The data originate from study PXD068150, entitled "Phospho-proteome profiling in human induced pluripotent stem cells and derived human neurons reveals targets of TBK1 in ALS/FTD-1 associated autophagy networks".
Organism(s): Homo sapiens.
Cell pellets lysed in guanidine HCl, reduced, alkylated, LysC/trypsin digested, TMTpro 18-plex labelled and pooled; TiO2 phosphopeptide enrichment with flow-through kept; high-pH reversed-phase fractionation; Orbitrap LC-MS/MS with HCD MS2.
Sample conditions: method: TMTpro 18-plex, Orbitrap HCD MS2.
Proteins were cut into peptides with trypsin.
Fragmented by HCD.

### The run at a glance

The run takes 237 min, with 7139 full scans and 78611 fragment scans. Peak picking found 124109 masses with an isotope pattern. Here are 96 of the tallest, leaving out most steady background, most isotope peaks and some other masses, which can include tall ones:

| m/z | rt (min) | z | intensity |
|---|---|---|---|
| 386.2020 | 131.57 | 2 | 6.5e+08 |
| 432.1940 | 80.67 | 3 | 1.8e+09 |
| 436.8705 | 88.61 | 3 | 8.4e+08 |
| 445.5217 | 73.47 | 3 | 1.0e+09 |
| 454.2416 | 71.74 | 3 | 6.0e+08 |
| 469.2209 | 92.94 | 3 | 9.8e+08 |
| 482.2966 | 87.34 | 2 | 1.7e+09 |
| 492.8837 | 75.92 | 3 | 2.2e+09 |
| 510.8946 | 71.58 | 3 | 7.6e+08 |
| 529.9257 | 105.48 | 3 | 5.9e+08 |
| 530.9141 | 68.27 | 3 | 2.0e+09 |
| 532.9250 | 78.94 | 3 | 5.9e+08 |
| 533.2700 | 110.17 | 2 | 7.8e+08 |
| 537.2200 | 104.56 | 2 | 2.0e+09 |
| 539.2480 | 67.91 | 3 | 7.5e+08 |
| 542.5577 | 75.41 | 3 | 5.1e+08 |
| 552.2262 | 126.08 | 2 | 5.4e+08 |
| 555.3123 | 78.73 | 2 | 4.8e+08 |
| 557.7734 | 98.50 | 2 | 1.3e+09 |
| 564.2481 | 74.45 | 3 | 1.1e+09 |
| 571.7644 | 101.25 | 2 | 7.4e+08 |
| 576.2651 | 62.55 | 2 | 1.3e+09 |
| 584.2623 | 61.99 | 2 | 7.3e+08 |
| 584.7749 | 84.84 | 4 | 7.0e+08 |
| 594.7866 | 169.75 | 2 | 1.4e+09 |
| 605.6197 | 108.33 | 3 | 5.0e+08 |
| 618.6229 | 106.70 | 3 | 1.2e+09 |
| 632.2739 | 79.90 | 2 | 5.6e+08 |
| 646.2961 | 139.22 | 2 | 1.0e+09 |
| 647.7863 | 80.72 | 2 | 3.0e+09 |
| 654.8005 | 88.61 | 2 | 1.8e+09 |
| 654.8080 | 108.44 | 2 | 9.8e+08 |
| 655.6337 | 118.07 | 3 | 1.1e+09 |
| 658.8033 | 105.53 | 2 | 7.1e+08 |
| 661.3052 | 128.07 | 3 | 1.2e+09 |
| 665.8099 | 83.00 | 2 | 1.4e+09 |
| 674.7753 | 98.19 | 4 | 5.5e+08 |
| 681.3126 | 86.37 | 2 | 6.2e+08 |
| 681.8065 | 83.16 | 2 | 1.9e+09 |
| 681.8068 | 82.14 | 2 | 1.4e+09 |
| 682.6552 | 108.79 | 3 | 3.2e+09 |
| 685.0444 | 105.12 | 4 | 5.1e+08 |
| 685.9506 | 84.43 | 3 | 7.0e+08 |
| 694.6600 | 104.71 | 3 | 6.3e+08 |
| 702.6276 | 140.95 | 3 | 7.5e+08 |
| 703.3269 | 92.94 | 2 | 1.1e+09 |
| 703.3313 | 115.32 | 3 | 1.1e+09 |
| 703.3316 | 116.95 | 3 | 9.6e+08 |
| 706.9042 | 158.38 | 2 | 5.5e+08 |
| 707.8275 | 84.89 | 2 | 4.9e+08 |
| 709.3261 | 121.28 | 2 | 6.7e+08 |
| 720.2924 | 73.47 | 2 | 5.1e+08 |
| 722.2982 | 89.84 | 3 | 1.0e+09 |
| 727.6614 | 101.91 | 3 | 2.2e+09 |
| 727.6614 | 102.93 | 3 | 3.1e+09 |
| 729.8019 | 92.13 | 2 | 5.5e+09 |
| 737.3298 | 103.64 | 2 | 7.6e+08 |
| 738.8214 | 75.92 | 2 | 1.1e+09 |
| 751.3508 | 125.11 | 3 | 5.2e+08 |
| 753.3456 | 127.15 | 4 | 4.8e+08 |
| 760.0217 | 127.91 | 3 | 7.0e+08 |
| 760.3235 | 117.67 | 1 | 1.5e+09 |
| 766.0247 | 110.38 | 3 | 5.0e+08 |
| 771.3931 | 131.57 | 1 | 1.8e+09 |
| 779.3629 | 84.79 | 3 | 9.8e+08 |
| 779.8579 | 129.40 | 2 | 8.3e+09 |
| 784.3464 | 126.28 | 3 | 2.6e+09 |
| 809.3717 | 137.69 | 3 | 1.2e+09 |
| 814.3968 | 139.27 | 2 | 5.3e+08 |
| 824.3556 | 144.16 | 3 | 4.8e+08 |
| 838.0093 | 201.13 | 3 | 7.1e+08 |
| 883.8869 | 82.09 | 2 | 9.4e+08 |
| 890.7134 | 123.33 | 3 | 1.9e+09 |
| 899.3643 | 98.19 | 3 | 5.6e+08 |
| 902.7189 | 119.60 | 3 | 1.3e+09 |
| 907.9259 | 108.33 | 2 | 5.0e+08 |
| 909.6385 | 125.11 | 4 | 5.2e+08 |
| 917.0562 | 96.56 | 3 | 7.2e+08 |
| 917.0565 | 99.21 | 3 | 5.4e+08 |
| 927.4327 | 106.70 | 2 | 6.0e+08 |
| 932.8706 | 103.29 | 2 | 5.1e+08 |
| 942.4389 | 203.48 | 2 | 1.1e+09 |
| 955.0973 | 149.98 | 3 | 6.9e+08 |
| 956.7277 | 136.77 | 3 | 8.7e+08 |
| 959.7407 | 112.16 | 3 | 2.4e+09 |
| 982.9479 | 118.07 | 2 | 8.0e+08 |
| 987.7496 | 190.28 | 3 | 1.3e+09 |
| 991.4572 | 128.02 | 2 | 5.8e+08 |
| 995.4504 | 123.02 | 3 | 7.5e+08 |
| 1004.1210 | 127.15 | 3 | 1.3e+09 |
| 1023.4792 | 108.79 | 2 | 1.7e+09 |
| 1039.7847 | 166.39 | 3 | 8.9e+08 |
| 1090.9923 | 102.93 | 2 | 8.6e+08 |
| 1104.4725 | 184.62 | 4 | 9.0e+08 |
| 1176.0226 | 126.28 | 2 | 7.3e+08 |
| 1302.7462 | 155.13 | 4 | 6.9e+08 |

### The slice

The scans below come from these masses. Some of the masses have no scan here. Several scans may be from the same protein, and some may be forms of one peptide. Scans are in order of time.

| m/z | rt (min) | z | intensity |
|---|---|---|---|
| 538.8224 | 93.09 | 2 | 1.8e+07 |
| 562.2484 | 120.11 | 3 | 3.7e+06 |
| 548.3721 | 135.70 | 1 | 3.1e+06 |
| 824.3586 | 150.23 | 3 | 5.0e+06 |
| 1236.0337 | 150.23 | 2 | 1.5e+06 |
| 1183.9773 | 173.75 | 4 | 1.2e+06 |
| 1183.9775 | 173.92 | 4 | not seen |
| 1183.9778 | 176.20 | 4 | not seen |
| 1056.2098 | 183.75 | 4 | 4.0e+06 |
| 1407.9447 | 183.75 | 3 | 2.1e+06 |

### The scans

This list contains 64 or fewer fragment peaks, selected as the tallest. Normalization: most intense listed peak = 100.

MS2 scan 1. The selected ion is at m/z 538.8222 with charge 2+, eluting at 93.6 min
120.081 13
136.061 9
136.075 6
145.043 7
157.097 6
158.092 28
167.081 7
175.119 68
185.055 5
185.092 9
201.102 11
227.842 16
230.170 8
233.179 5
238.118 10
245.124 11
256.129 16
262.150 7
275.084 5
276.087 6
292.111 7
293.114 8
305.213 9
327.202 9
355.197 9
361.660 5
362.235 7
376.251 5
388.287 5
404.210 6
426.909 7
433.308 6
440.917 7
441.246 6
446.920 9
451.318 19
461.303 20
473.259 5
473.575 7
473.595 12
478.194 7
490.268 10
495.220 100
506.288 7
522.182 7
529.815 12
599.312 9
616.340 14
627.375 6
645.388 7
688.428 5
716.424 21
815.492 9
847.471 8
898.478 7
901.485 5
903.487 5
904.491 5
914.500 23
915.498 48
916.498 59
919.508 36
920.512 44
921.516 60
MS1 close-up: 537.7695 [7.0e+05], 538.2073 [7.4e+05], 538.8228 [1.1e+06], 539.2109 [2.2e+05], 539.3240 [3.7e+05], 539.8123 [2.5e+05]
Best hit: [TMTpro]-GVPSAVSR (high, 99%)
What each peak is:
120.081 13 none
136.061 9 none
136.075 6 none
145.043 7 none
157.097 6 none
158.092 28 y1-NH3
167.081 7 none
175.119 68 y1
185.055 5 none
185.092 9 none
201.102 11 none
227.842 16 none
230.170 8 none
233.179 5 none
238.118 10 internal PSA-H2O
245.124 11 y2-NH3
256.129 16 internal PSA
262.150 7 y2
275.084 5 none
276.087 6 none
292.111 7 none
293.114 8 none
305.213 9 intact tag
327.202 9 none
355.197 9 internal VPSA
361.660 5 none
362.235 7 b1
376.251 5 none
388.287 5 none
404.210 6 none
426.909 7 none
433.308 6 a2
440.917 7 none
441.246 6 none
446.920 9 none
451.318 19 none
461.303 20 b2
473.259 5 none
473.575 7 none
473.595 12 none
478.194 7 none
490.268 10 none
495.220 100 none
506.288 7 none
522.182 7 none
529.815 12 precursor-H2O 2+
599.312 9 y6-NH3
616.340 14 y6
627.375 6 b4-H2O
645.388 7 b4
688.428 5 a5
716.424 21 b5
815.492 9 b6
847.471 8 none
898.478 7 none
901.485 5 none
903.487 5 none
904.491 5 none
914.500 23 none
915.498 48 none
916.498 59 none
919.508 36 none
920.512 44 none
921.516 60 none

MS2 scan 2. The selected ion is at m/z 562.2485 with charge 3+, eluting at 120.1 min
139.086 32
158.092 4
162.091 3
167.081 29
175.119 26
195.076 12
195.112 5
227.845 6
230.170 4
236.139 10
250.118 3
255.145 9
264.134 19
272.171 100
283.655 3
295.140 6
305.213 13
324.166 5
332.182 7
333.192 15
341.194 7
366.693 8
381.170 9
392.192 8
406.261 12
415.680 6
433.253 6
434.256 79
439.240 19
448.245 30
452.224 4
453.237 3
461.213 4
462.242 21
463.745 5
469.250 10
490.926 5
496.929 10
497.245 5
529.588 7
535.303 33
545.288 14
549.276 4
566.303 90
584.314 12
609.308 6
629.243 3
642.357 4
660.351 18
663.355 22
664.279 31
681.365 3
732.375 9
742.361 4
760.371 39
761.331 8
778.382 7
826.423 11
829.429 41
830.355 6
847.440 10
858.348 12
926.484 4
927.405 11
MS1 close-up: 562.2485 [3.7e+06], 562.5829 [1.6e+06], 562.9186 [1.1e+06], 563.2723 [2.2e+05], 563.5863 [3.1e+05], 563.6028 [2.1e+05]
Best hit: [TMTpro]-EEPPS[Phospho]PPQS[Phospho]PR (high, 99%)
What each peak is:
139.086 32 none
158.092 4 y1-NH3
162.091 3 none
167.081 29 none
175.119 26 y1
195.076 12 none
195.112 5 internal PP
227.845 6 none
230.170 4 none
236.139 10 none
250.118 3 none
255.145 9 y2-NH3
264.134 19 none
272.171 100 y2
283.655 3 y5-H3PO4 2+
295.140 6 none
305.213 13 intact tag
324.166 5 none
332.182 7 y6-H3PO4 2+
333.192 15 none
341.194 7 y3-H3PO4
366.693 8 none
381.170 9 y6 2+
392.192 8 none
406.261 12 a1
415.680 6 y7-H3PO4 2+
433.253 6 none
434.256 79 b1
439.240 19 none
448.245 30 none
452.224 4 none
453.237 3 none
461.213 4 none
462.242 21 none
463.745 5 none
469.250 10 y4-H3PO4
490.926 5 none
496.929 10 none
497.245 5 none
529.588 7 precursor-H3PO4 3+
535.303 33 a2
545.288 14 b2-H2O
549.276 4 none
566.303 90 y5-H3PO4
584.314 12 none
609.308 6 none
629.243 3 none
642.357 4 none
660.351 18 b3
663.355 22 y6-H3PO4
664.279 31 y5
681.365 3 none
732.375 9 none
742.361 4 none
760.371 39 none
761.331 8 y6
778.382 7 none
826.423 11 b5-H3PO4
829.429 41 none
830.355 6 y7-H3PO4
847.440 10 none
858.348 12 none
926.484 4 none
927.405 11 y8-H3PO4

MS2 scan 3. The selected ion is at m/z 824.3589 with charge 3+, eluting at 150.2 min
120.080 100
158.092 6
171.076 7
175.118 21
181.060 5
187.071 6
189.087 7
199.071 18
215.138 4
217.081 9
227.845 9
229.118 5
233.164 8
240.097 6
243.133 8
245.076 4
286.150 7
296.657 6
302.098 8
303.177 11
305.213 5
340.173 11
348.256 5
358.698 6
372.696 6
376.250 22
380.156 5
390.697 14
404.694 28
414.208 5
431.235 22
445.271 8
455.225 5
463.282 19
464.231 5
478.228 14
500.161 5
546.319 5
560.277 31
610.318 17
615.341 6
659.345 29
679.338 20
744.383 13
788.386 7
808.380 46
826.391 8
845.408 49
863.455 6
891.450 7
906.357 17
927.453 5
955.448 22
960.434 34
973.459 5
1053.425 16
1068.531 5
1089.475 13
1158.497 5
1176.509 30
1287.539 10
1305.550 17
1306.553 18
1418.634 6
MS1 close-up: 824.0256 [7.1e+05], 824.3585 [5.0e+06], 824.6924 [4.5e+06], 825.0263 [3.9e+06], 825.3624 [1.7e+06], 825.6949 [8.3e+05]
Best hit: [TMTpro]-ASM[Oxidation]S[Phospho]EFLESEDGEVEQQR (high, 98%)
What each peak is:
120.080 100 immonium F
158.092 6 y1-NH3
171.076 7 none
175.118 21 y1
181.060 5 none
187.071 6 internal GE
189.087 7 internal ES-CO
199.071 18 internal ES-H2O
215.138 4 internal LE-CO
217.081 9 internal ES
227.845 9 none
229.118 5 internal EV
233.164 8 none
240.097 6 none
243.133 8 internal LE
245.076 4 internal ED
286.150 7 y2-NH3
296.657 6 none
302.098 8 internal EDG
303.177 11 y2
305.213 5 intact tag
340.173 11 none
348.256 5 a1
358.698 6 none
372.696 6 none
376.250 22 b1
380.156 5 none
390.697 14 none
404.694 28 none
414.208 5 y3-NH3
431.235 22 y3
445.271 8 b2-H2O
455.225 5 none
463.282 19 b2
464.231 5 none
478.228 14 none
500.161 5 none
546.319 5 b3-CH4SO
560.277 31 y4
610.318 17 b3
615.341 6 none
659.345 29 y5
679.338 20 b4-H3PO4
744.383 13 none
788.386 7 y6
808.380 46 b5-H3PO4
826.391 8 none
845.408 49 y7
863.455 6 none
891.450 7 none
906.357 17 b5
927.453 5 none
955.448 22 b6-H3PO4
960.434 34 y8
973.459 5 none
1053.425 16 b6
1068.531 5 b7-H3PO4
1089.475 13 y9
1158.497 5 y10-H2O
1176.509 30 y10
1287.539 10 y11-H2O
1305.550 17 y11
1306.553 18 y11 isotope
1418.634 6 y12

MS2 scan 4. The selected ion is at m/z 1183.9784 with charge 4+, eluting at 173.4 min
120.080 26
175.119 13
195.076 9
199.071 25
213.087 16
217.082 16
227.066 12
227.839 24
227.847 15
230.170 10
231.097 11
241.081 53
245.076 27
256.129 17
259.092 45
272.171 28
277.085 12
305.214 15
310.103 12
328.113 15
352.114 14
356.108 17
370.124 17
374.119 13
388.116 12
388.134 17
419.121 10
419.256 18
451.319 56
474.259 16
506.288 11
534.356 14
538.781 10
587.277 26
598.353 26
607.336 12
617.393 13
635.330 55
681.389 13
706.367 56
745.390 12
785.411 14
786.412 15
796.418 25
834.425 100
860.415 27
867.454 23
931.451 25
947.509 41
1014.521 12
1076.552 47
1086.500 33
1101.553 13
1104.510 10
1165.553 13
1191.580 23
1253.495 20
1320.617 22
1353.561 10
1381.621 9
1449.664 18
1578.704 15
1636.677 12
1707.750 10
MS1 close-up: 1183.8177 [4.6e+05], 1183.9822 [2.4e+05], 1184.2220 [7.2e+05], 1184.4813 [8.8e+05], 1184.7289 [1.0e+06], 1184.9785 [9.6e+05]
Best hit: [TMTpro]-NSEAQLEDEEEEEEDGLS[Phospho]EEC[Carbamidomethyl]EEEESESFADM[Oxidation]M[Oxidation]K[TMTpro] (fairly high, 90%) / [TMTpro]-NSEAQLEDEEEEEEDGLSEEC[Carbamidomethyl]EEEES[Phospho]ESFADM[Oxidation]M[Oxidation]K[TMTpro] (very low, 5%)
What each peak is, assuming the first:
120.080 26 immonium F
175.119 13 none
195.076 9 none
199.071 25 internal SE-H2O
213.087 16 none
217.082 16 internal SE
227.066 12 internal ED-H2O
227.839 24 none
227.847 15 none
230.170 10 none
231.097 11 internal EE-CO
241.081 53 internal EE-H2O
245.076 27 internal ED
256.129 17 none
259.092 45 internal EE
272.171 28 none
277.085 12 none
305.214 15 intact tag
310.103 12 none
328.113 15 none
352.114 14 none
356.108 17 internal EDE-H2O
370.124 17 internal EEE-H2O
374.119 13 internal EDE
388.116 12 none
388.134 17 internal EEE
419.121 10 internal EEC[Carbamidomethyl]
419.256 18 b1
451.319 56 y1
474.259 16 none
506.288 11 b2
534.356 14 y2-CH4SO
538.781 10 none
587.277 26 none
598.353 26 y2
607.336 12 a3
617.393 13 none
635.330 55 b3
681.389 13 y3-CH4SO
706.367 56 b4
745.390 12 y3
785.411 14 none
786.412 15 none
796.418 25 y4-CH4SO
834.425 100 b5
860.415 27 y4
867.454 23 y5-CH4SO
931.451 25 y5
947.509 41 b6
1014.521 12 y6-CH4SO
1076.552 47 b7
1086.500 33 none
1101.553 13 y7-CH4SO
1104.510 10 none
1165.553 13 y7
1191.580 23 b8
1253.495 20 none
1320.617 22 b9
1353.561 10 none
1381.621 9 y9
1449.664 18 b10
1578.704 15 b11
1636.677 12 none
1707.750 10 b12

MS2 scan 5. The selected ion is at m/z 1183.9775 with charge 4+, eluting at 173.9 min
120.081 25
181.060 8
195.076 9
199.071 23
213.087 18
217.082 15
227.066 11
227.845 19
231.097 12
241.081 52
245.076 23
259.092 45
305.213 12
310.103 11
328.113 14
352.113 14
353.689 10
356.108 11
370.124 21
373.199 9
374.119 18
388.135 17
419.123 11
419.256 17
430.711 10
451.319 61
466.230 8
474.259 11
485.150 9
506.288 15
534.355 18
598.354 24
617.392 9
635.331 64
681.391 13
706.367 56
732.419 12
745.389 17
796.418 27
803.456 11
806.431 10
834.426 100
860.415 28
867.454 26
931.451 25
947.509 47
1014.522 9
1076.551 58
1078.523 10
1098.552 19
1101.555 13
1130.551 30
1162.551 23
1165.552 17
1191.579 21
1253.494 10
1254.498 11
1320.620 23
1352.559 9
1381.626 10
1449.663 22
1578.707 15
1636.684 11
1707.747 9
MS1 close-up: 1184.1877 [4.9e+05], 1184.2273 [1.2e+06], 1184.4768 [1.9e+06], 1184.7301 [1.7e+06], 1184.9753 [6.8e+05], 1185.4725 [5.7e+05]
The same precursor as scan 4. Shared peaks include that scan's b12, y1, y2, y3, y4, y5, y7 and y9.
Best hit: [TMTpro]-NSEAQLEDEEEEEEDGLS[Phospho]EEC[Carbamidomethyl]EEEESESFADM[Oxidation]M[Oxidation]K[TMTpro] (fairly high, 90%) / [TMTpro]-NSEAQLEDEEEEEEDGLSEEC[Carbamidomethyl]EEEES[Phospho]ESFADM[Oxidation]M[Oxidation]K[TMTpro] (very low, 5%)
What each peak is, assuming the first:
120.081 25 immonium F
181.060 8 none
195.076 9 none
199.071 23 internal SE-H2O
213.087 18 none
217.082 15 internal SE
227.066 11 internal ED-H2O
227.845 19 none
231.097 12 internal EE-CO
241.081 52 internal EE-H2O
245.076 23 internal ED
259.092 45 internal EE
305.213 12 intact tag
310.103 11 none
328.113 14 none
352.113 14 none
353.689 10 none
356.108 11 internal EDE-H2O
370.124 21 internal EEE-H2O
373.199 9 y3 2+
374.119 18 internal EDE
388.135 17 internal EEE
419.123 11 internal EEC[Carbamidomethyl]
419.256 17 b1
430.711 10 y4 2+
451.319 61 y1
466.230 8 y5 2+
474.259 11 none
485.150 9 none
506.288 15 b2
534.355 18 y2-CH4SO
598.354 24 y2
617.392 9 none
635.331 64 b3
681.391 13 y3-CH4SO
706.367 56 b4
732.419 12 none
745.389 17 y3
796.418 27 y4-CH4SO
803.456 11 none
806.431 10 a5
834.426 100 b5
860.415 28 y4
867.454 26 y5-CH4SO
931.451 25 y5
947.509 47 b6
1014.522 9 y6-CH4SO
1076.551 58 b7
1078.523 10 y6
1098.552 19 none
1101.555 13 y7-CH4SO
1130.551 30 none
1162.551 23 none
1165.552 17 y7
1191.579 21 b8
1253.494 10 none
1254.498 11 none
1320.620 23 b9
1352.559 9 none
1381.626 10 y9
1449.663 22 b10
1578.707 15 b11
1636.684 11 none
1707.747 9 b12

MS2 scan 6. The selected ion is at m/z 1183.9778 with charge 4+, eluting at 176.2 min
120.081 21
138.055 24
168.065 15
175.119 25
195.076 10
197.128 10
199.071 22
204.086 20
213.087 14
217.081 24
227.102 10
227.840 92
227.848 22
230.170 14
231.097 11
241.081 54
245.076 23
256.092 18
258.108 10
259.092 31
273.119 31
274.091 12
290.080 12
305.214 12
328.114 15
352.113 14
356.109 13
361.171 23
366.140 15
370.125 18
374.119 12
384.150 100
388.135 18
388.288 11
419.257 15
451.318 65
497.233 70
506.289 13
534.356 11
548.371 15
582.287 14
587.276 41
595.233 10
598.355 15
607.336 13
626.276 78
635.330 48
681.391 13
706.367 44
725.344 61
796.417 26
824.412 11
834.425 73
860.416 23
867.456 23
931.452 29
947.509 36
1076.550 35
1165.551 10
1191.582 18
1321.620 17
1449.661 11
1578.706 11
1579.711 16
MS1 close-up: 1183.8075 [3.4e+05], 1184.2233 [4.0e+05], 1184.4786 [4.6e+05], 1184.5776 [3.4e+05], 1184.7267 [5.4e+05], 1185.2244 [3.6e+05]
Best hit: [TMTpro]-NSEAQLEDEEEEEEDGLSEEC[Carbamidomethyl]EEEES[Phospho]ESFADM[Oxidation]M[Oxidation]K[TMTpro] (low, 45%) / [TMTpro]-NSEAQLEDEEEEEEDGLS[Phospho]EEC[Carbamidomethyl]EEEESESFADM[Oxidation]M[Oxidation]K[TMTpro] (low, 40%) / other (very low, 15%)
What each peak is, assuming the first:
120.081 21 immonium F
138.055 24 none
168.065 15 none
175.119 25 none
195.076 10 none
197.128 10 none
199.071 22 none
204.086 20 none
213.087 14 none
217.081 24 none
227.102 10 none
227.840 92 none
227.848 22 none
230.170 14 none
231.097 11 none
241.081 54 none
245.076 23 none
256.092 18 none
258.108 10 none
259.092 31 none
273.119 31 none
274.091 12 none
290.080 12 none
305.214 12 intact tag
328.114 15 none
352.113 14 none
356.109 13 internal EDE-H2O
361.171 23 none
366.140 15 none
370.125 18 internal EEE-H2O
374.119 12 internal EDE
384.150 100 none
388.135 18 internal EEE
388.288 11 none
419.257 15 b1
451.318 65 y1
497.233 70 none
506.289 13 b2
534.356 11 y2-CH4SO
548.371 15 none
582.287 14 none
587.276 41 none
595.233 10 none
598.355 15 y2
607.336 13 a3
626.276 78 none
635.330 48 b3
681.391 13 y3-CH4SO
706.367 44 b4
725.344 61 none
796.417 26 y4-CH4SO
824.412 11 none
834.425 73 b5
860.416 23 y4
867.456 23 y5-CH4SO
931.452 29 y5
947.509 36 b6
1076.550 35 b7
1165.551 10 y7
1191.582 18 b8
1321.620 17 none
1449.661 11 b10
1578.706 11 b11
1579.711 16 b11 isotope

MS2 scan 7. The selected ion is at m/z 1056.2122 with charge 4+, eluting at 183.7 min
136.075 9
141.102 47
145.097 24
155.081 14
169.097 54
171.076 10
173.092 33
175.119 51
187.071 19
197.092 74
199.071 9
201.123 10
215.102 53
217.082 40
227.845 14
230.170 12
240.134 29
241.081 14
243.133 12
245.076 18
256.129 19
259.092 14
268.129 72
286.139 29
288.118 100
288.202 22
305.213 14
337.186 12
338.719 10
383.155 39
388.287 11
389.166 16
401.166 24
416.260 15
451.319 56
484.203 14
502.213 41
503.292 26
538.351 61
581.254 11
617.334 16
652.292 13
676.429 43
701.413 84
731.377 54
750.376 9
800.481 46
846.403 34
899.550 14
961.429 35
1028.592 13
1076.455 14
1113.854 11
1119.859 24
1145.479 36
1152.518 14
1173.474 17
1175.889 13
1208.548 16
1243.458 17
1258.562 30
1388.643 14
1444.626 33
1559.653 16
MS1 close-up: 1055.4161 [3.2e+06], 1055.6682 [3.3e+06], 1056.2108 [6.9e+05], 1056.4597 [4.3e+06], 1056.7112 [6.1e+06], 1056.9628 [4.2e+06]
Best hit: [Acetyl]-ATADTPAPASSGLS[Phospho]PK[TMTpro]EEGELEDGEIS[Phospho]DDDNNSQIR (medium, 65%) / [Acetyl]-ATADTPAPAS[Phospho]SGLSPK[TMTpro]EEGELEDGEIS[Phospho]DDDNNSQIR (very low, 15%) / [Acetyl]-ATADTPAPASS[Phospho]GLSPK[TMTpro]EEGELEDGEIS[Phospho]DDDNNSQIR (very low, 15%)
What each peak is, assuming the first:
136.075 9 none
141.102 47 internal PA-CO
145.097 24 internal TA-CO
155.081 14 internal TA-H2O
169.097 54 internal PA
171.076 10 none
173.092 33 internal TA
175.119 51 y1
187.071 19 internal AD
197.092 74 b2-H2O
199.071 9 internal DT-H2O
201.123 10 none
215.102 53 b2
217.082 40 internal DT
227.845 14 none
230.170 12 none
240.134 29 internal APA
241.081 14 internal EE-H2O
243.133 12 internal EL
245.076 18 internal ED
256.129 19 internal PAS
259.092 14 internal EE
268.129 72 b3-H2O
286.139 29 b3
288.118 100 internal TAD
288.202 22 y2
305.213 14 intact tag
337.186 12 internal PAPA
338.719 10 none
383.155 39 b4-H2O
388.287 11 none
389.166 16 internal TADT
401.166 24 b4
416.260 15 y3
451.319 56 none
484.203 14 b5-H2O
502.213 41 b5
503.292 26 y4
538.351 61 none
581.254 11 b6-H2O
617.334 16 y5
652.292 13 b7-H2O
676.429 43 none
701.413 84 none
731.377 54 y6
750.376 9 none
800.481 46 none
846.403 34 y7
899.550 14 none
961.429 35 y8
1028.592 13 none
1076.455 14 y9
1113.854 11 none
1119.859 24 none
1145.479 36 y10-H3PO4
1152.518 14 none
1173.474 17 none
1175.889 13 none
1208.548 16 none
1243.458 17 y10
1258.562 30 y11-H3PO4
1388.643 14 none
1444.626 33 y13-H3PO4
1559.653 16 y14-H3PO4

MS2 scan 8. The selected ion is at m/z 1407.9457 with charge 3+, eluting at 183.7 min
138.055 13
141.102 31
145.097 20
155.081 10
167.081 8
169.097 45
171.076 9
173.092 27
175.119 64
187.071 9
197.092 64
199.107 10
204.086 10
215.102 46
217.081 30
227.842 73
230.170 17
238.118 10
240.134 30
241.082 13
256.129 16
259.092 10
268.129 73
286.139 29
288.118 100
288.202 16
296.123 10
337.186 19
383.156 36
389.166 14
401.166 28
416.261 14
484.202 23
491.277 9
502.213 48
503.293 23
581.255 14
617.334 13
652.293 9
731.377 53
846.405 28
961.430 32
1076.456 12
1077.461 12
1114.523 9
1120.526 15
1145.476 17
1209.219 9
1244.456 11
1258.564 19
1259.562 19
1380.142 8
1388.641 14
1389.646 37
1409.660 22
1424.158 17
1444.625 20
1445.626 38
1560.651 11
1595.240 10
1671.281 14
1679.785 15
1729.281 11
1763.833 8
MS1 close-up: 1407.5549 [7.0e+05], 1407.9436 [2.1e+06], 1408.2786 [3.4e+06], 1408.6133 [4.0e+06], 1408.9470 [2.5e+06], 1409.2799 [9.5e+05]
Best hit: [Acetyl]-ATADTPAPASSGLS[Phospho]PK[TMTpro]EEGELEDGEIS[Phospho]DDDNNSQIR (low, 60%) / [Acetyl]-ATADTPAPAS[Phospho]SGLSPK[TMTpro]EEGELEDGEIS[Phospho]DDDNNSQIR (very low, 15%) / [Acetyl]-ATADTPAPASS[Phospho]GLSPK[TMTpro]EEGELEDGEIS[Phospho]DDDNNSQIR (very low, 15%)
What each peak is, assuming the first:
138.055 13 none
141.102 31 internal PA-CO
145.097 20 internal TA-CO
155.081 10 internal TA-H2O
167.081 8 none
169.097 45 internal PA
171.076 9 none
173.092 27 internal TA
175.119 64 y1
187.071 9 internal AD
197.092 64 b2-H2O
199.107 10 internal TP
204.086 10 none
215.102 46 b2
217.081 30 internal DT
227.842 73 none
230.170 17 none
238.118 10 internal PAS-H2O
240.134 30 internal APA
241.082 13 internal EE-H2O
256.129 16 internal PAS
259.092 10 internal EE
268.129 73 b3-H2O
286.139 29 b3
288.118 100 internal TAD
288.202 16 y2
296.123 10 none
337.186 19 internal PAPA
383.156 36 b4-H2O
389.166 14 internal TADT
401.166 28 b4
416.261 14 y3
484.202 23 b5-H2O
491.277 9 none
502.213 48 b5
503.293 23 y4
581.255 14 b6-H2O
617.334 13 y5
652.293 9 b7-H2O
731.377 53 y6
846.405 28 y7
961.430 32 y8
1076.456 12 y9
1077.461 12 y9 isotope
1114.523 9 none
1120.526 15 none
1145.476 17 y10-H3PO4
1209.219 9 none
1244.456 11 none
1258.564 19 y11-H3PO4
1259.562 19 y11-H3PO4 isotope
1380.142 8 none
1388.641 14 none
1389.646 37 none
1409.660 22 none
1424.158 17 none
1444.625 20 y13-H3PO4
1445.626 38 none
1560.651 11 none
1595.240 10 none
1671.281 14 none
1679.785 15 none
1729.281 11 none
1763.833 8 none

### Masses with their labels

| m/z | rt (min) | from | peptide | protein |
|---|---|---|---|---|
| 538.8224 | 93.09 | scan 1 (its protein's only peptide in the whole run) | [TMTpro]-GVPSAVSR | TUBGCP3 (rests on one peptide) |
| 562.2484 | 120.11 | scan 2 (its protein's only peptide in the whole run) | [TMTpro]-EEPPS[Phospho]PPQS[Phospho]PR | HSF1 (rests on one peptide) |
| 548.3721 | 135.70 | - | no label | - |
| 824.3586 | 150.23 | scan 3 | [TMTpro]-ASM[Oxidation]S[Phospho]EFLESEDGEVEQQR | SUZ12 |
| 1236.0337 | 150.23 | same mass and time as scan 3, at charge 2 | [TMTpro]-ASM[Oxidation]S[Phospho]EFLESEDGEVEQQR | SUZ12 |
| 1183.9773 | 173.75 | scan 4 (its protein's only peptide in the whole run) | [TMTpro]-NSEAQLEDEEEEEEDGLS[Phospho]EEC[Carbamidomethyl]EEEESESFADM[Oxidation]M[Oxidation]K[TMTpro] (site uncertain) | PUS7 (rests on one peptide) |
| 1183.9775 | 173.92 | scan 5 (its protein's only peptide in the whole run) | [TMTpro]-NSEAQLEDEEEEEEDGLS[Phospho]EEC[Carbamidomethyl]EEEESESFADM[Oxidation]M[Oxidation]K[TMTpro] (site uncertain) | PUS7 (rests on one peptide) |
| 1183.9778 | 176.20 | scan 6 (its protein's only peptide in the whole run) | [TMTpro]-NSEAQLEDEEEEEEDGLSEEC[Carbamidomethyl]EEEES[Phospho]ESFADM[Oxidation]M[Oxidation]K[TMTpro] (site uncertain) | PUS7 (rests on one peptide) |
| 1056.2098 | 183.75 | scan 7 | [Acetyl]-ATADTPAPASSGLS[Phospho]PK[TMTpro]EEGELEDGEIS[Phospho]DDDNNSQIR (site uncertain) | ZFC3H1 |
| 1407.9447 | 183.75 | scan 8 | [Acetyl]-ATADTPAPASSGLS[Phospho]PK[TMTpro]EEGELEDGEIS[Phospho]DDDNNSQIR (site uncertain) | ZFC3H1 |